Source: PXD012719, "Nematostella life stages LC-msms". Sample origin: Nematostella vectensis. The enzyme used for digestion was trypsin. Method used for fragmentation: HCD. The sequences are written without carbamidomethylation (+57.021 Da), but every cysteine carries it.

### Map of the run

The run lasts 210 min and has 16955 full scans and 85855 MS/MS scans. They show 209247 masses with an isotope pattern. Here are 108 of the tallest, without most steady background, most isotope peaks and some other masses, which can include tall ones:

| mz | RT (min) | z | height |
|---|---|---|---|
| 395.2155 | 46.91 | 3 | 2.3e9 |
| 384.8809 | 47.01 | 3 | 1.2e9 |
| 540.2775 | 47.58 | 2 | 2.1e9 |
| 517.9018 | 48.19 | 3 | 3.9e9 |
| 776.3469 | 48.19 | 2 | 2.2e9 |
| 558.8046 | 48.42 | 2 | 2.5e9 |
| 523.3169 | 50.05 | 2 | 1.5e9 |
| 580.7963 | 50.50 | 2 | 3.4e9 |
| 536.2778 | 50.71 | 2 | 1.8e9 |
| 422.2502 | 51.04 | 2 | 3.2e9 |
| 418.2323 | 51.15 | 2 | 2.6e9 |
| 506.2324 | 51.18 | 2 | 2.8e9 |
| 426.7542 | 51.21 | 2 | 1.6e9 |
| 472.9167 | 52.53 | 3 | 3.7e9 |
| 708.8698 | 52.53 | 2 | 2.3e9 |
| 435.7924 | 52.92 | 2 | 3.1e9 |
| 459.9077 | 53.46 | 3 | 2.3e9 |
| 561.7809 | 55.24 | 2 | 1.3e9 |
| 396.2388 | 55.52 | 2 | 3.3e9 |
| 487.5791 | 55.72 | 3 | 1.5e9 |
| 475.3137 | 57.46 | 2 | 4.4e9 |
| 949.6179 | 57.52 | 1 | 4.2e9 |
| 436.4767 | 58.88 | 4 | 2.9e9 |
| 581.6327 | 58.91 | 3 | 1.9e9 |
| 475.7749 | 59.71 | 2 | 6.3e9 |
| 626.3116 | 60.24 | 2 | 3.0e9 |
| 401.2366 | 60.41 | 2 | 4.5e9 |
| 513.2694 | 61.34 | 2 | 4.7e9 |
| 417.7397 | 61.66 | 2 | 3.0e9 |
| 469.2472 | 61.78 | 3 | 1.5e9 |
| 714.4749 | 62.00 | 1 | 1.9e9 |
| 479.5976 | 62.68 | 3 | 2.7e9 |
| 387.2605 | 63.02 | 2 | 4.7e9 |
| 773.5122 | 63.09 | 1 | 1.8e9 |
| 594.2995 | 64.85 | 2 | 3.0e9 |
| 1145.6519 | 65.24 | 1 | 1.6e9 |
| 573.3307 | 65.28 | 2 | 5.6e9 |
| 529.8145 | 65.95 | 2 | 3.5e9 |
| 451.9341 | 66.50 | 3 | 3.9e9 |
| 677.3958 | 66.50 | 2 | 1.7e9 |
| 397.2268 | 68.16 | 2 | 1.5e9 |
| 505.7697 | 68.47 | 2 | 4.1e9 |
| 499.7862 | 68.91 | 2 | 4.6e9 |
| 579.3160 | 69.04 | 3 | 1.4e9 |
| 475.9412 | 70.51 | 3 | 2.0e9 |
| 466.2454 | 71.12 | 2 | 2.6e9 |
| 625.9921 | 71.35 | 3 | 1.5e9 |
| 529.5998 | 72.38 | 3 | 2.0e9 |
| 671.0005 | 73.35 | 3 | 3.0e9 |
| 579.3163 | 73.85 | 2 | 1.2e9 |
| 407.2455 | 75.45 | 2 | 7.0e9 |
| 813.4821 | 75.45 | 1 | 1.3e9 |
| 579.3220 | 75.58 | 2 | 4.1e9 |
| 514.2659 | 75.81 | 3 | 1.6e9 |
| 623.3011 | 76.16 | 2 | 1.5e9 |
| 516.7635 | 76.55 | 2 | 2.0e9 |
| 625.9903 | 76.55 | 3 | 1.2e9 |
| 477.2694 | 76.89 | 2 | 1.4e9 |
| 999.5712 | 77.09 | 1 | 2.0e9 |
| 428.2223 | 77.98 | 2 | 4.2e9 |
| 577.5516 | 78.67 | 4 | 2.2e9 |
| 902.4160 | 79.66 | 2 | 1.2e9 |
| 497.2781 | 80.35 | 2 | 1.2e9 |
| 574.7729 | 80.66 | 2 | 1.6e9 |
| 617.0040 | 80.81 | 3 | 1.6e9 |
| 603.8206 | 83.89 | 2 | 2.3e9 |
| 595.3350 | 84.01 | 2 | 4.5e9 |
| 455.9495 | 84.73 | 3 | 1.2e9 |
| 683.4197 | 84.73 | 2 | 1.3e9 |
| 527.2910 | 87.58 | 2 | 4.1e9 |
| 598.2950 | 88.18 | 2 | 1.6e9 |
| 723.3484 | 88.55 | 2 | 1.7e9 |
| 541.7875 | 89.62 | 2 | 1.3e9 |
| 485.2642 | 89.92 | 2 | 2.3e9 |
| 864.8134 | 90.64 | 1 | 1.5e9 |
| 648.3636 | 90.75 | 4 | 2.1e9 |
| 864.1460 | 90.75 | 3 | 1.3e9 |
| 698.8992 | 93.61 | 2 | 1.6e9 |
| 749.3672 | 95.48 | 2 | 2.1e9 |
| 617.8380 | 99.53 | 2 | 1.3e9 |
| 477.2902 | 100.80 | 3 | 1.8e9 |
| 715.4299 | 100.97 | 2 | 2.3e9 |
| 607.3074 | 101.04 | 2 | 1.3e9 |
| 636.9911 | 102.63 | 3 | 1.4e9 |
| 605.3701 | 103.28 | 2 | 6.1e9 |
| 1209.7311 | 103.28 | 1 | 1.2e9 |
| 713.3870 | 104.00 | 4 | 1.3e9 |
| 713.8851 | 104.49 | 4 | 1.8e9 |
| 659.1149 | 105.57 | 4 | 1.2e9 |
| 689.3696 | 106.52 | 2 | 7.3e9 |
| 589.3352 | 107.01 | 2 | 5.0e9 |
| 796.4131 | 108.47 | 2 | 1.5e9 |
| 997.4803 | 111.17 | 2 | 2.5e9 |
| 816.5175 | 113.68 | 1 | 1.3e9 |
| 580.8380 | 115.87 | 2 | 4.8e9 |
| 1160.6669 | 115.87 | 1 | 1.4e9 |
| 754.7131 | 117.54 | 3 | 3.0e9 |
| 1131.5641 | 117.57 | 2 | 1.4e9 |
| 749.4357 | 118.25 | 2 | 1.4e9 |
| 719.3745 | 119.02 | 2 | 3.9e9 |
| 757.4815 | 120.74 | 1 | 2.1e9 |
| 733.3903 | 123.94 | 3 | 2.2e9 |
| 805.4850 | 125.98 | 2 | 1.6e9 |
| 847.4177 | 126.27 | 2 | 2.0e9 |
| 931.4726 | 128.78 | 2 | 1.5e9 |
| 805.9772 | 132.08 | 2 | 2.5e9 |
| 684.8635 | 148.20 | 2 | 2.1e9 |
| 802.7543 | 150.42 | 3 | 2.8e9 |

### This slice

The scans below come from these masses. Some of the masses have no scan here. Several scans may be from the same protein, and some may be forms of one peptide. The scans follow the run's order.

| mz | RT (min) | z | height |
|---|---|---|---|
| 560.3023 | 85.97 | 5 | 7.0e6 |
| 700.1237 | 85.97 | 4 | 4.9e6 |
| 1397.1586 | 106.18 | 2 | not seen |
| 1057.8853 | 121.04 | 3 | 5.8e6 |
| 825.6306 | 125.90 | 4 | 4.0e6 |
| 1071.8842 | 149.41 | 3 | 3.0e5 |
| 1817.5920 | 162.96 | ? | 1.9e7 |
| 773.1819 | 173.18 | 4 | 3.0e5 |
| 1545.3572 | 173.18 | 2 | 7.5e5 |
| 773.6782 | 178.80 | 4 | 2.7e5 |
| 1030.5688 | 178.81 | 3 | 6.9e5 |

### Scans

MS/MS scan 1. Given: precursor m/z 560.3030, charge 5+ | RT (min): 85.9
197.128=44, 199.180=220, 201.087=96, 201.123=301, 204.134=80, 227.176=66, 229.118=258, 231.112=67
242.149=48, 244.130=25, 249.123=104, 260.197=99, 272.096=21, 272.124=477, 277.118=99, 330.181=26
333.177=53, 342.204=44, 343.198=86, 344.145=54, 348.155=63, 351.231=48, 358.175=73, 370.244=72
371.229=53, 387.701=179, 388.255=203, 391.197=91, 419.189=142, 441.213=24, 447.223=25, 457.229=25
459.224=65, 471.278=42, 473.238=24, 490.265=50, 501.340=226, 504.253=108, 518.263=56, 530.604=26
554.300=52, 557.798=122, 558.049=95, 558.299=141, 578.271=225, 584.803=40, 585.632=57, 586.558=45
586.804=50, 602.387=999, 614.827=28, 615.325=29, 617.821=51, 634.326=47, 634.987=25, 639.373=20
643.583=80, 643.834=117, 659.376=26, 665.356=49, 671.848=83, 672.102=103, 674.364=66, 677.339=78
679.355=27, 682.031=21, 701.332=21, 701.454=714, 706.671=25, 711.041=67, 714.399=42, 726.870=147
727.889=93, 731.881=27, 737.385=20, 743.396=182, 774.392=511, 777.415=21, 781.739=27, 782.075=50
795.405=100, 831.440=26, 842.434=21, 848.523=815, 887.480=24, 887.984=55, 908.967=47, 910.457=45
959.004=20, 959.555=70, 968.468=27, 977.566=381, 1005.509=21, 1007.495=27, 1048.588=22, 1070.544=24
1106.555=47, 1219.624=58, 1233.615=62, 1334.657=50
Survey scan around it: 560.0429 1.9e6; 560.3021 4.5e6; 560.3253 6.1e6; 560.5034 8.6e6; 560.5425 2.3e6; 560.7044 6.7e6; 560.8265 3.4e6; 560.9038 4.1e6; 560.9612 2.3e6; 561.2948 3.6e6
Peak annotations: [(199.180, "a2"), (227.176, "b2"), (342.204, "b3"), (344.145, "internal DLD"), (371.229, "internal AVSI"), (387.701, "y8²⁺"), (447.223, "y9-H2O²⁺"), (457.229, "internal LDLD"), (530.604, "y17³⁺"), (578.271, "y6"), (584.803, "y12²⁺"), (634.326, "y13²⁺"), (677.339, "y7"), (682.031, "y21³⁺"), (711.041, "y22³⁺"), (726.870, "y16²⁺"), (743.396, "y23³⁺"), (774.392, "y8"), (781.739, "y24³⁺"), (782.075, "y24³⁺ iso1"), (795.405, "y17²⁺"), (908.967, "y19²⁺"), (968.468, "y10")]
Candidate sequences:
- ILDLDPSKVNIHGGAVSIGHPVGMSGAR [99%]
Source protein: acetyl-CoA C-acetyltransferase (NEMVEDRAFT_v1g239738, A7RPB4)

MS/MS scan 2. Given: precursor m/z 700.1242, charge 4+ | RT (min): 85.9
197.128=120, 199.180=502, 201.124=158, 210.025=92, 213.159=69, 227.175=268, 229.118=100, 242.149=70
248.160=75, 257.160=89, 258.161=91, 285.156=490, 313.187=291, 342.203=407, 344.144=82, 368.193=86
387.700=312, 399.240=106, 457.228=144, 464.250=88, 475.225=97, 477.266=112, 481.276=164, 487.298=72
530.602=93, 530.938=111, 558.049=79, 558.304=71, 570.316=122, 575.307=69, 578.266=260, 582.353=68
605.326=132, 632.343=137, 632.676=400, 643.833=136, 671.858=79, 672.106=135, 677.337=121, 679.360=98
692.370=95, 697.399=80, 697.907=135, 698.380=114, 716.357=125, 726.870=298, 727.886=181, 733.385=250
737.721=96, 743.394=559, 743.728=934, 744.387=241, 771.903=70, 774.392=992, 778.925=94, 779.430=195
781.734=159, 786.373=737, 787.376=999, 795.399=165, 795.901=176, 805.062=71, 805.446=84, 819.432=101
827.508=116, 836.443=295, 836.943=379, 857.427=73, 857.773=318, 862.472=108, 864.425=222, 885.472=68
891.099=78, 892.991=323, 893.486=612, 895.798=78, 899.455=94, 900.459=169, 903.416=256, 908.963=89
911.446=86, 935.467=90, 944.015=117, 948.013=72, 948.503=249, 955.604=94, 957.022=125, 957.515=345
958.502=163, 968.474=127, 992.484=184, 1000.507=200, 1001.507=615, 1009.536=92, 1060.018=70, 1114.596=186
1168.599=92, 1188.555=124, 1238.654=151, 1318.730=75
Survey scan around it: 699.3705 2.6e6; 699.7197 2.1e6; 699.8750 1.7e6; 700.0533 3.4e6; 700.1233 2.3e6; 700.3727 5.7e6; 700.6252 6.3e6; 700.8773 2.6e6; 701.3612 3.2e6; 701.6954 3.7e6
The same neutral mass as scan 1, in a different charge state and at about the same time. The peaks in common include scan 1's y8²⁺, y10, y16²⁺, y17²⁺, y17³⁺, y19²⁺, y23³⁺ and y24³⁺.
Peak annotations: [(199.180, "a2"), (227.175, "b2"), (285.156, "internal GGAV"), (313.187, "internal PSK"), (342.203, "b3"), (344.144, "internal DLD"), (387.700, "y8²⁺"), (457.228, "internal LDLD"), (530.602, "y17³⁺"), (530.938, "y17³⁺ iso1"), (570.316, "b5"), (578.266, "y6"), (677.337, "y7"), (726.870, "y16²⁺"), (743.394, "y23³⁺"), (743.728, "y23³⁺ iso1"), (774.392, "y8"), (781.734, "y24³⁺"), (795.399, "y17²⁺"), (795.901, "y17²⁺ iso1"), (819.432, "y25³⁺"), (857.773, "y26³⁺"), (900.459, "y19-NH3²⁺"), (908.963, "y19²⁺"), (911.446, "y9"), (944.015, "b19²⁺"), (958.502, "y20²⁺"), (968.474, "y10"), (1114.596, "y23²⁺"), (1168.599, "y12")]
Candidate sequences:
- ILDLDPSKVNIHGGAVSIGHPVGMSGAR [99%]
Source protein: acetyl-CoA C-acetyltransferase (NEMVEDRAFT_v1g239738, A7RPB4)

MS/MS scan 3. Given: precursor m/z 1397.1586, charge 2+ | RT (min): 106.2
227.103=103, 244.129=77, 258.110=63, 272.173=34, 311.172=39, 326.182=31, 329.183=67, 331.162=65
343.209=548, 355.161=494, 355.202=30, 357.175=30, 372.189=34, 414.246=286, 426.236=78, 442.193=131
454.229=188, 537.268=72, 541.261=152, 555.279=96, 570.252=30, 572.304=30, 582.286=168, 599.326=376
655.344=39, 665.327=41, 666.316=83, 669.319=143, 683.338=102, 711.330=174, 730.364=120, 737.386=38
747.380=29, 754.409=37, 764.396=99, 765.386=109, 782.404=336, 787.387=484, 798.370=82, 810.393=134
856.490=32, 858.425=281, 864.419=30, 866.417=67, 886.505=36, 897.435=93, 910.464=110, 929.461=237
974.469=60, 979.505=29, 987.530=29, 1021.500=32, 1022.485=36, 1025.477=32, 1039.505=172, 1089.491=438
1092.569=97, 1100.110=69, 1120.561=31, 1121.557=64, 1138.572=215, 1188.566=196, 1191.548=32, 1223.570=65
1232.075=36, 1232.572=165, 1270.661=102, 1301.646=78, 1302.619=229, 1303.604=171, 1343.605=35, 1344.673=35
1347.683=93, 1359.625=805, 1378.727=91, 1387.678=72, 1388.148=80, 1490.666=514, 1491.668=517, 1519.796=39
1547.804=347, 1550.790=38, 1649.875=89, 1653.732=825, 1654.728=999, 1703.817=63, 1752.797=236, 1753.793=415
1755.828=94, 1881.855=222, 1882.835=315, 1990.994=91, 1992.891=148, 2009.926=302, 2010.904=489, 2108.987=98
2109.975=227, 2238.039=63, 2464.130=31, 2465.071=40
Peak annotations: [(227.103, "internal PE"), (258.110, "internal EQ"), (311.172, "b4-H2O"), (326.182, "y3-NH3"), (329.183, "b4"), (343.209, "y3"), (355.161, "internal PEQ"), (357.175, "internal EQV"), (414.246, "y4"), (426.236, "b5"), (442.193, "internal SPEQ"), (454.229, "internal PEQV"), (537.268, "b6-H2O"), (555.279, "b6"), (582.286, "internal PEQVQ"), (599.326, "y6"), (655.344, "a7"), (665.327, "b7-H2O"), (666.316, "b7-NH3"), (683.338, "b7"), (711.330, "internal PEQVQE"), (730.364, "y7"), (754.409, "a8"), (764.396, "b8-H2O"), (765.386, "b8-NH3"), (782.404, "b8"), (787.387, "y8"), (858.425, "y9"), (910.464, "b9"), (929.461, "y10"), (1021.500, "b10-H2O"), (1022.485, "b10-NH3"), (1039.505, "b10"), (1089.491, "y11"), (1120.561, "b11-H2O"), (1121.557, "b11-NH3"), (1138.572, "b11"), (1188.566, "y12"), (1223.570, "y23-NH3²⁺"), (1232.075, "y23²⁺"), (1232.572, "y23²⁺ iso1"), (1301.646, "b12"), (1302.619, "y13"), (1359.625, "y14"), (1490.666, "y15"), (1491.668, "y15 iso1"), (1653.732, "y16"), (1654.728, "y16 iso1"), (1752.797, "y17"), (1753.793, "y17 iso1"), (1881.855, "y18"), (1992.891, "y19-NH3"), (2009.926, "y19"), (2108.987, "y20"), (2109.975, "y20 iso1")]
Candidate sequences:
- AGISPEQVQEVYMGNVCAAGMGQAPAR with an M+2 precursor [99%]
Source protein: acetyl-CoA C-acetyltransferase (NEMVEDRAFT_v1g239738, A7RPB4)

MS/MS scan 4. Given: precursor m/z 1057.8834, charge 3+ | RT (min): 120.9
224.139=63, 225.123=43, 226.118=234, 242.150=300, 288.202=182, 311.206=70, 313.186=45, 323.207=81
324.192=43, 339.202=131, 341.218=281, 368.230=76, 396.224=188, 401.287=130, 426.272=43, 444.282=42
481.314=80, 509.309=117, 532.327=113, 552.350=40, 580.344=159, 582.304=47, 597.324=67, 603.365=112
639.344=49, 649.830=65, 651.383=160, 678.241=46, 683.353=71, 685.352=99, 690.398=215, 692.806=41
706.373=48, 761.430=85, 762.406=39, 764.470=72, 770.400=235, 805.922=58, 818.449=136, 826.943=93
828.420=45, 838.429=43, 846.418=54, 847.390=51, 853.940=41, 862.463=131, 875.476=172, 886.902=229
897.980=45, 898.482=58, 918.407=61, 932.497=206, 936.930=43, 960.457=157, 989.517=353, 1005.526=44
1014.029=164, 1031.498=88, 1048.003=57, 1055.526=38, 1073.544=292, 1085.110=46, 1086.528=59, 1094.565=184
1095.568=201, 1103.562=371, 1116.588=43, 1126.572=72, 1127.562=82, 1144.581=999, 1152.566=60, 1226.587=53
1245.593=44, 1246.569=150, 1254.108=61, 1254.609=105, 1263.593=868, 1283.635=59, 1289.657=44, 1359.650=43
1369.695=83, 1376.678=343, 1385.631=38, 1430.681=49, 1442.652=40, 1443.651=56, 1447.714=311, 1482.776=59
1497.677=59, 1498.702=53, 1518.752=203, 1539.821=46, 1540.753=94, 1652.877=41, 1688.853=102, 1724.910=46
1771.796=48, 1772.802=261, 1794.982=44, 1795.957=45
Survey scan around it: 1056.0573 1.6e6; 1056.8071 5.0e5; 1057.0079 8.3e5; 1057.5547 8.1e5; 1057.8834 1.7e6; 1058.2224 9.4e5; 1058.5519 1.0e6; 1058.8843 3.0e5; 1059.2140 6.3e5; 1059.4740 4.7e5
Peak annotations: [(226.118, "internal APG"), (242.150, "internal GAL"), (288.202, "y2"), (313.186, "internal GLAA"), (339.202, "internal LAPG"), (396.224, "internal NLAP"), (401.287, "y3"), (509.309, "internal PGALGL"), (532.327, "y4"), (582.304, "b5"), (603.365, "y5"), (649.830, "b12²⁺"), (683.353, "b6"), (685.352, "b13²⁺"), (690.398, "y6"), (761.430, "y7"), (770.400, "b15²⁺"), (818.449, "y8"), (826.943, "b16²⁺"), (846.418, "b7"), (862.463, "b17²⁺"), (875.476, "y9"), (897.980, "b18²⁺"), (898.482, "b18²⁺ iso1"), (932.497, "y10"), (960.457, "b8"), (989.517, "y11"), (1014.029, "y22²⁺"), (1055.526, "b9-H2O"), (1073.544, "b9"), (1086.528, "y12-NH3"), (1103.562, "y12"), (1116.588, "a10"), (1126.572, "b10-H2O"), (1127.562, "b10-NH3"), (1144.581, "b10"), (1246.569, "y13-NH3"), (1263.593, "y13"), (1359.650, "y14-NH3"), (1369.695, "b13"), (1376.678, "y14"), (1430.681, "y15-NH3"), (1447.714, "y15"), (1482.776, "b14"), (1518.752, "y16"), (1652.877, "b16"), (1688.853, "y18")]
Candidate sequences:
- LISHMTYNLAPGALGLAAICNGGGGASAMILR with an M+1 precursor [99%]
Source protein: acetyl-CoA C-acetyltransferase (NEMVEDRAFT_v1g239738, A7RPB4)

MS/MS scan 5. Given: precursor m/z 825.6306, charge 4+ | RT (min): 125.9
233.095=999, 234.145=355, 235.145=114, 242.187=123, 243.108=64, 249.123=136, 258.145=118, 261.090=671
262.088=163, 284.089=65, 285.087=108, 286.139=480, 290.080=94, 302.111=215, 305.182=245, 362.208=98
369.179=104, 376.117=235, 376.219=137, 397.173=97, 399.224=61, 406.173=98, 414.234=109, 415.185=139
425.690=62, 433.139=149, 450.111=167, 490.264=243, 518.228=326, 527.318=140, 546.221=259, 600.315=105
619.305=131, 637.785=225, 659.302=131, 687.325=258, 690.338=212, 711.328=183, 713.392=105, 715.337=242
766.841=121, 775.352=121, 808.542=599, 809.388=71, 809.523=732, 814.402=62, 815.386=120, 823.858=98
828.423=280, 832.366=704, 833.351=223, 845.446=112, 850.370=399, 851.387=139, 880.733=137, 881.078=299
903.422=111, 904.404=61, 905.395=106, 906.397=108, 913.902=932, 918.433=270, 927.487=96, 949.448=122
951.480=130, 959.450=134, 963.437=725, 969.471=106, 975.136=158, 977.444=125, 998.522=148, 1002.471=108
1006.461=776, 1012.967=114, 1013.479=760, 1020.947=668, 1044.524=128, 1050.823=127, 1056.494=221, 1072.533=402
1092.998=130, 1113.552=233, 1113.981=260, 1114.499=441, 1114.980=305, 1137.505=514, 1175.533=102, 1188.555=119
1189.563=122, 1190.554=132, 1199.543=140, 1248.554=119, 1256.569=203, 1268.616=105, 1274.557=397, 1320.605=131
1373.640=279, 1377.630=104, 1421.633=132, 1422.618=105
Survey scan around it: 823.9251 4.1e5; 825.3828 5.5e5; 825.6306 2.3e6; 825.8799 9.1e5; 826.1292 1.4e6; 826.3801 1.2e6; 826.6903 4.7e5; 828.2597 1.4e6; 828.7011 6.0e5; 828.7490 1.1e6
Peak annotations: [(233.095, "a2"), (234.145, "y2"), (242.187, "internal IK"), (243.108, "internal NQ"), (261.090, "b2"), (286.139, "internal DGI"), (302.111, "internal WD"), (305.182, "y3"), (376.117, "b3"), (376.219, "y4"), (399.224, "internal DGII"), (406.173, "internal YNQ"), (414.234, "internal IKDG"), (415.185, "internal EDGI"), (425.690, "y8²⁺"), (433.139, "b4"), (490.264, "y5"), (518.228, "a5"), (546.221, "b5"), (619.305, "y6"), (637.785, "y12²⁺"), (659.302, "b6"), (687.325, "b12²⁺"), (690.338, "y7"), (711.328, "y13²⁺"), (766.841, "y14-NH3²⁺"), (775.352, "y14²⁺"), (809.388, "b14-H2O²⁺"), (823.858, "y15-NH3²⁺"), (832.366, "y15²⁺"), (833.351, "y8-NH3"), (850.370, "y8"), (880.733, "y23³⁺"), (905.395, "y16-NH3²⁺"), (913.902, "y16²⁺"), (918.433, "y24³⁺"), (949.448, "y9"), (959.450, "b9"), (963.437, "y17²⁺"), (975.136, "y26³⁺"), (1006.461, "y10"), (1012.967, "b17²⁺"), (1013.479, "y27³⁺"), (1020.947, "y18²⁺"), (1056.494, "y28³⁺"), (1072.533, "b10"), (1113.981, "y19²⁺"), (1137.505, "y11"), (1175.533, "b20²⁺"), (1256.569, "y22²⁺"), (1274.557, "y12"), (1320.605, "y23²⁺"), (1373.640, "b12"), (1421.633, "y13")]
Candidate sequences:
- MEDGIIKDGLWDVYNQFHMGVCAENAASK with an M+1 precursor [99%]
Source protein: acetyl-CoA C-acetyltransferase (NEMVEDRAFT_v1g239738, A7RPB4)

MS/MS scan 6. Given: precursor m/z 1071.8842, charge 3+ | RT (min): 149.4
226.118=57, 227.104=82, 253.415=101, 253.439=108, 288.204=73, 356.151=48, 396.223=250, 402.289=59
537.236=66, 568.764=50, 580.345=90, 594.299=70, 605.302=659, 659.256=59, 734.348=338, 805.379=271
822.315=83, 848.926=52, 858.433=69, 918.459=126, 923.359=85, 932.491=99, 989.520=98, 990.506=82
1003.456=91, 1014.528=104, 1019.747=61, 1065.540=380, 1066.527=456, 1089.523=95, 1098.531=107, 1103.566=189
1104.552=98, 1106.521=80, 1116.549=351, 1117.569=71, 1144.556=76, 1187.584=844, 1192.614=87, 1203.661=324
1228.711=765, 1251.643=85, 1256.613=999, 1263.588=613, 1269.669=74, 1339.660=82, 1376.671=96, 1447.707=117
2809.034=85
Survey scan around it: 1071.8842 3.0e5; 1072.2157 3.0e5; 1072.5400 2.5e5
Peak annotations: none made
Candidate sequences: unknown

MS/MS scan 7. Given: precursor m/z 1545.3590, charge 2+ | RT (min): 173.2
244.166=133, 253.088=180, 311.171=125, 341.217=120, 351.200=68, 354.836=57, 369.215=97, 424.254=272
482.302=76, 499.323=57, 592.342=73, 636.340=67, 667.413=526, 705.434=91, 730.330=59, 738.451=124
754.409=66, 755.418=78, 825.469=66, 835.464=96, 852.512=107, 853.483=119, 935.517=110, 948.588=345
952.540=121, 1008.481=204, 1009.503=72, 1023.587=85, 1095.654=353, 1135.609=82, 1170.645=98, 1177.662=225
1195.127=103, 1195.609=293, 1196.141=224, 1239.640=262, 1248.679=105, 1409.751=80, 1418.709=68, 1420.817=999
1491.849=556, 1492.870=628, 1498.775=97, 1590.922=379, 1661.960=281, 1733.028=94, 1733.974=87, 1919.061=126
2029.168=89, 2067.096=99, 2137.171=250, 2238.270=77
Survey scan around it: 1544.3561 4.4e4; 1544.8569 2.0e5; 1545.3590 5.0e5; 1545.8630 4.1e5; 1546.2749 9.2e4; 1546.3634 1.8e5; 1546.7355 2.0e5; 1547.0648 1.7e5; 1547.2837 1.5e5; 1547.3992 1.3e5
Peak annotations: [(244.166, "y2"), (311.171, "internal APAA"), (369.215, "internal PLAS"), (424.254, "internal PAAAI"), (482.302, "y5-NH3"), (499.323, "y5"), (636.340, "b7-NH3"), (667.413, "y7"), (738.451, "y8"), (835.464, "b9-H2O"), (853.483, "b9"), (935.517, "b10-NH3"), (948.588, "y10"), (952.540, "b10"), (1023.587, "b11"), (1095.654, "y11"), (1170.645, "b12"), (1409.751, "b15-H2O"), (1420.817, "y14"), (1491.849, "y15"), (1498.775, "b16"), (1590.922, "y16"), (1661.960, "y17"), (1919.061, "y20"), (2137.171, "y22")]
Candidate sequences:
- NGVTPLASIVAFADAAVAPIDFPIAPAAAIPK with an M+1 precursor [90%]
Source protein: acetyl-CoA C-acetyltransferase (NEMVEDRAFT_v1g239738, A7RPB4)

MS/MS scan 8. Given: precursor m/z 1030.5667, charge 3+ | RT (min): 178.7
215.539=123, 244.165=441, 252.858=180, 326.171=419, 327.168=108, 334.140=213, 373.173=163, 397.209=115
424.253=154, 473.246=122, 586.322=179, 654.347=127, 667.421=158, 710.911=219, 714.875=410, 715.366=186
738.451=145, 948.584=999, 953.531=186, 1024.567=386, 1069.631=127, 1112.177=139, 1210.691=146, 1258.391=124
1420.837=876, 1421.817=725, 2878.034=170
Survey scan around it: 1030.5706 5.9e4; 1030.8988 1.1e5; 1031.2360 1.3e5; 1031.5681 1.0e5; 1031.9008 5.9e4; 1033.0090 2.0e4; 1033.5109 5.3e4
Peak annotations: [(244.165, "y2"), (326.171, "internal PID"), (334.140, "internal FAD"), (373.173, "b4"), (397.209, "internal APID"), (424.253, "internal PAAAI"), (654.347, "b7"), (667.421, "y7"), (710.911, "y14²⁺"), (738.451, "y8"), (948.584, "y10"), (953.531, "b10"), (1024.567, "b11"), (1210.691, "y12"), (1420.837, "y14")]
Candidate sequences:
- N(deam)GVTPLASIVAFADAAVAPIDFPIAPAAAIPK [80%]
Source protein: acetyl-CoA C-acetyltransferase (NEMVEDRAFT_v1g239738, A7RPB4), if the peptide is right

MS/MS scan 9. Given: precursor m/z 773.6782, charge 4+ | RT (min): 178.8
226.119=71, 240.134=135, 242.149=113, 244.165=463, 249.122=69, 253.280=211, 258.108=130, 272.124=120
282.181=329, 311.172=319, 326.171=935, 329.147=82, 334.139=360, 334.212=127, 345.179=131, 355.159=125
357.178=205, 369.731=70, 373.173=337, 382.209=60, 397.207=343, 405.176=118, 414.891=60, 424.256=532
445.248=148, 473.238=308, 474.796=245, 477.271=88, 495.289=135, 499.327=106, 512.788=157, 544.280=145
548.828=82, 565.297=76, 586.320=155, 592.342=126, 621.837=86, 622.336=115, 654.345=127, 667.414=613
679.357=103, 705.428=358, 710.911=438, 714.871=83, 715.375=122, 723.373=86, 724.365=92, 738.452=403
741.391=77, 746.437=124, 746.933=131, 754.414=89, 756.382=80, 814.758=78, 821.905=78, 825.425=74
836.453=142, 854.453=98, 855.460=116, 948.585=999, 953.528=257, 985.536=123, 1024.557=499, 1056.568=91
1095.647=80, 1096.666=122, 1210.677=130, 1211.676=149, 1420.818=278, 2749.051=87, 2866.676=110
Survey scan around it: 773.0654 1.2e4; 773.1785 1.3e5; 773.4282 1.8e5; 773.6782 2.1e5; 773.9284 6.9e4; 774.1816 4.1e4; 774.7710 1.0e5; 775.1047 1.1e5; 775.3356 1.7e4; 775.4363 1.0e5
Peak annotations: [(240.134, "internal APA"), (242.149, "internal AAV"), (244.165, "y2"), (258.108, "internal ADA"), (272.124, "b3"), (282.181, "internal PLA"), (311.172, "internal APAA"), (326.171, "internal PID"), (329.147, "internal ADAA"), (334.139, "internal FAD"), (334.212, "y7²⁺"), (345.179, "a4"), (355.159, "b4-H2O"), (357.178, "internal DAAV"), (369.731, "y8²⁺"), (373.173, "b4"), (397.207, "internal APID"), (405.176, "internal AFAD"), (424.256, "internal PAAAI"), (473.238, "internal PIDF"), (474.796, "y10²⁺"), (499.327, "y5"), (565.297, "b6-H2O"), (654.345, "b7"), (667.414, "y7"), (710.911, "y14²⁺"), (723.373, "b8-H2O"), (724.365, "b8-NH3"), (738.452, "y8"), (741.391, "b8"), (746.437, "y15²⁺"), (746.933, "y15²⁺ iso1"), (836.453, "b9-H2O"), (854.453, "b9"), (855.460, "b9 iso1"), (948.585, "y10"), (953.528, "b10"), (1024.557, "b11"), (1095.647, "y11"), (1210.677, "y12"), (1211.676, "y12 iso1"), (1420.818, "y14")]
Candidate sequences:
- N(deam)GVTPLASIVAFADAAVAPIDFPIAPAAAIPK with an M+2 precursor [90%]
Source protein: acetyl-CoA C-acetyltransferase (NEMVEDRAFT_v1g239738, A7RPB4)

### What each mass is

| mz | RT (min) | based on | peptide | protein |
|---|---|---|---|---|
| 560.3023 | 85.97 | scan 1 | ILDLDPSKVNIHGGAVSIGHPVGMSGAR | acetyl-CoA C-acetyltransferase (A7RPB4) |
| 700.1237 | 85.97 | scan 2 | ILDLDPSKVNIHGGAVSIGHPVGMSGAR | acetyl-CoA C-acetyltransferase (A7RPB4) |
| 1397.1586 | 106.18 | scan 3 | AGISPEQVQEVYMGNVCAAGMGQAPAR with an M+2 precursor | acetyl-CoA C-acetyltransferase (A7RPB4) |
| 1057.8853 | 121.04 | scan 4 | LISHMTYNLAPGALGLAAICNGGGGASAMILR with an M+1 precursor | acetyl-CoA C-acetyltransferase (A7RPB4) |
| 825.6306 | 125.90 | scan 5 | MEDGIIKDGLWDVYNQFHMGVCAENAASK with an M+1 precursor | acetyl-CoA C-acetyltransferase (A7RPB4) |
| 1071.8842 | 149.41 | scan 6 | unlabelled | - |
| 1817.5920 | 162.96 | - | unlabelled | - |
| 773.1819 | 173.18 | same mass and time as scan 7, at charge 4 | NGVTPLASIVAFADAAVAPIDFPIAPAAAIPK with an M+1 precursor | acetyl-CoA C-acetyltransferase (A7RPB4) |
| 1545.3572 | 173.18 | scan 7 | NGVTPLASIVAFADAAVAPIDFPIAPAAAIPK with an M+1 precursor | acetyl-CoA C-acetyltransferase (A7RPB4) |
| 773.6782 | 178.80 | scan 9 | N(deam)GVTPLASIVAFADAAVAPIDFPIAPAAAIPK with an M+2 precursor | acetyl-CoA C-acetyltransferase (A7RPB4) |
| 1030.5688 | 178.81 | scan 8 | N(deam)GVTPLASIVAFADAAVAPIDFPIAPAAAIPK (uncertain) | acetyl-CoA C-acetyltransferase (A7RPB4), if the peptide is right |

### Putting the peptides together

- Scans 1, 2, 3, 4, 5, 7 and 9: 5 peptides of acetyl-CoA C-acetyltransferase (NEMVEDRAFT_v1g239738, A7RPB4). These scans cover residues 42-68, 138-166, 268-299 and 330-389 of its 391 residues. Scan 8 may belong here too.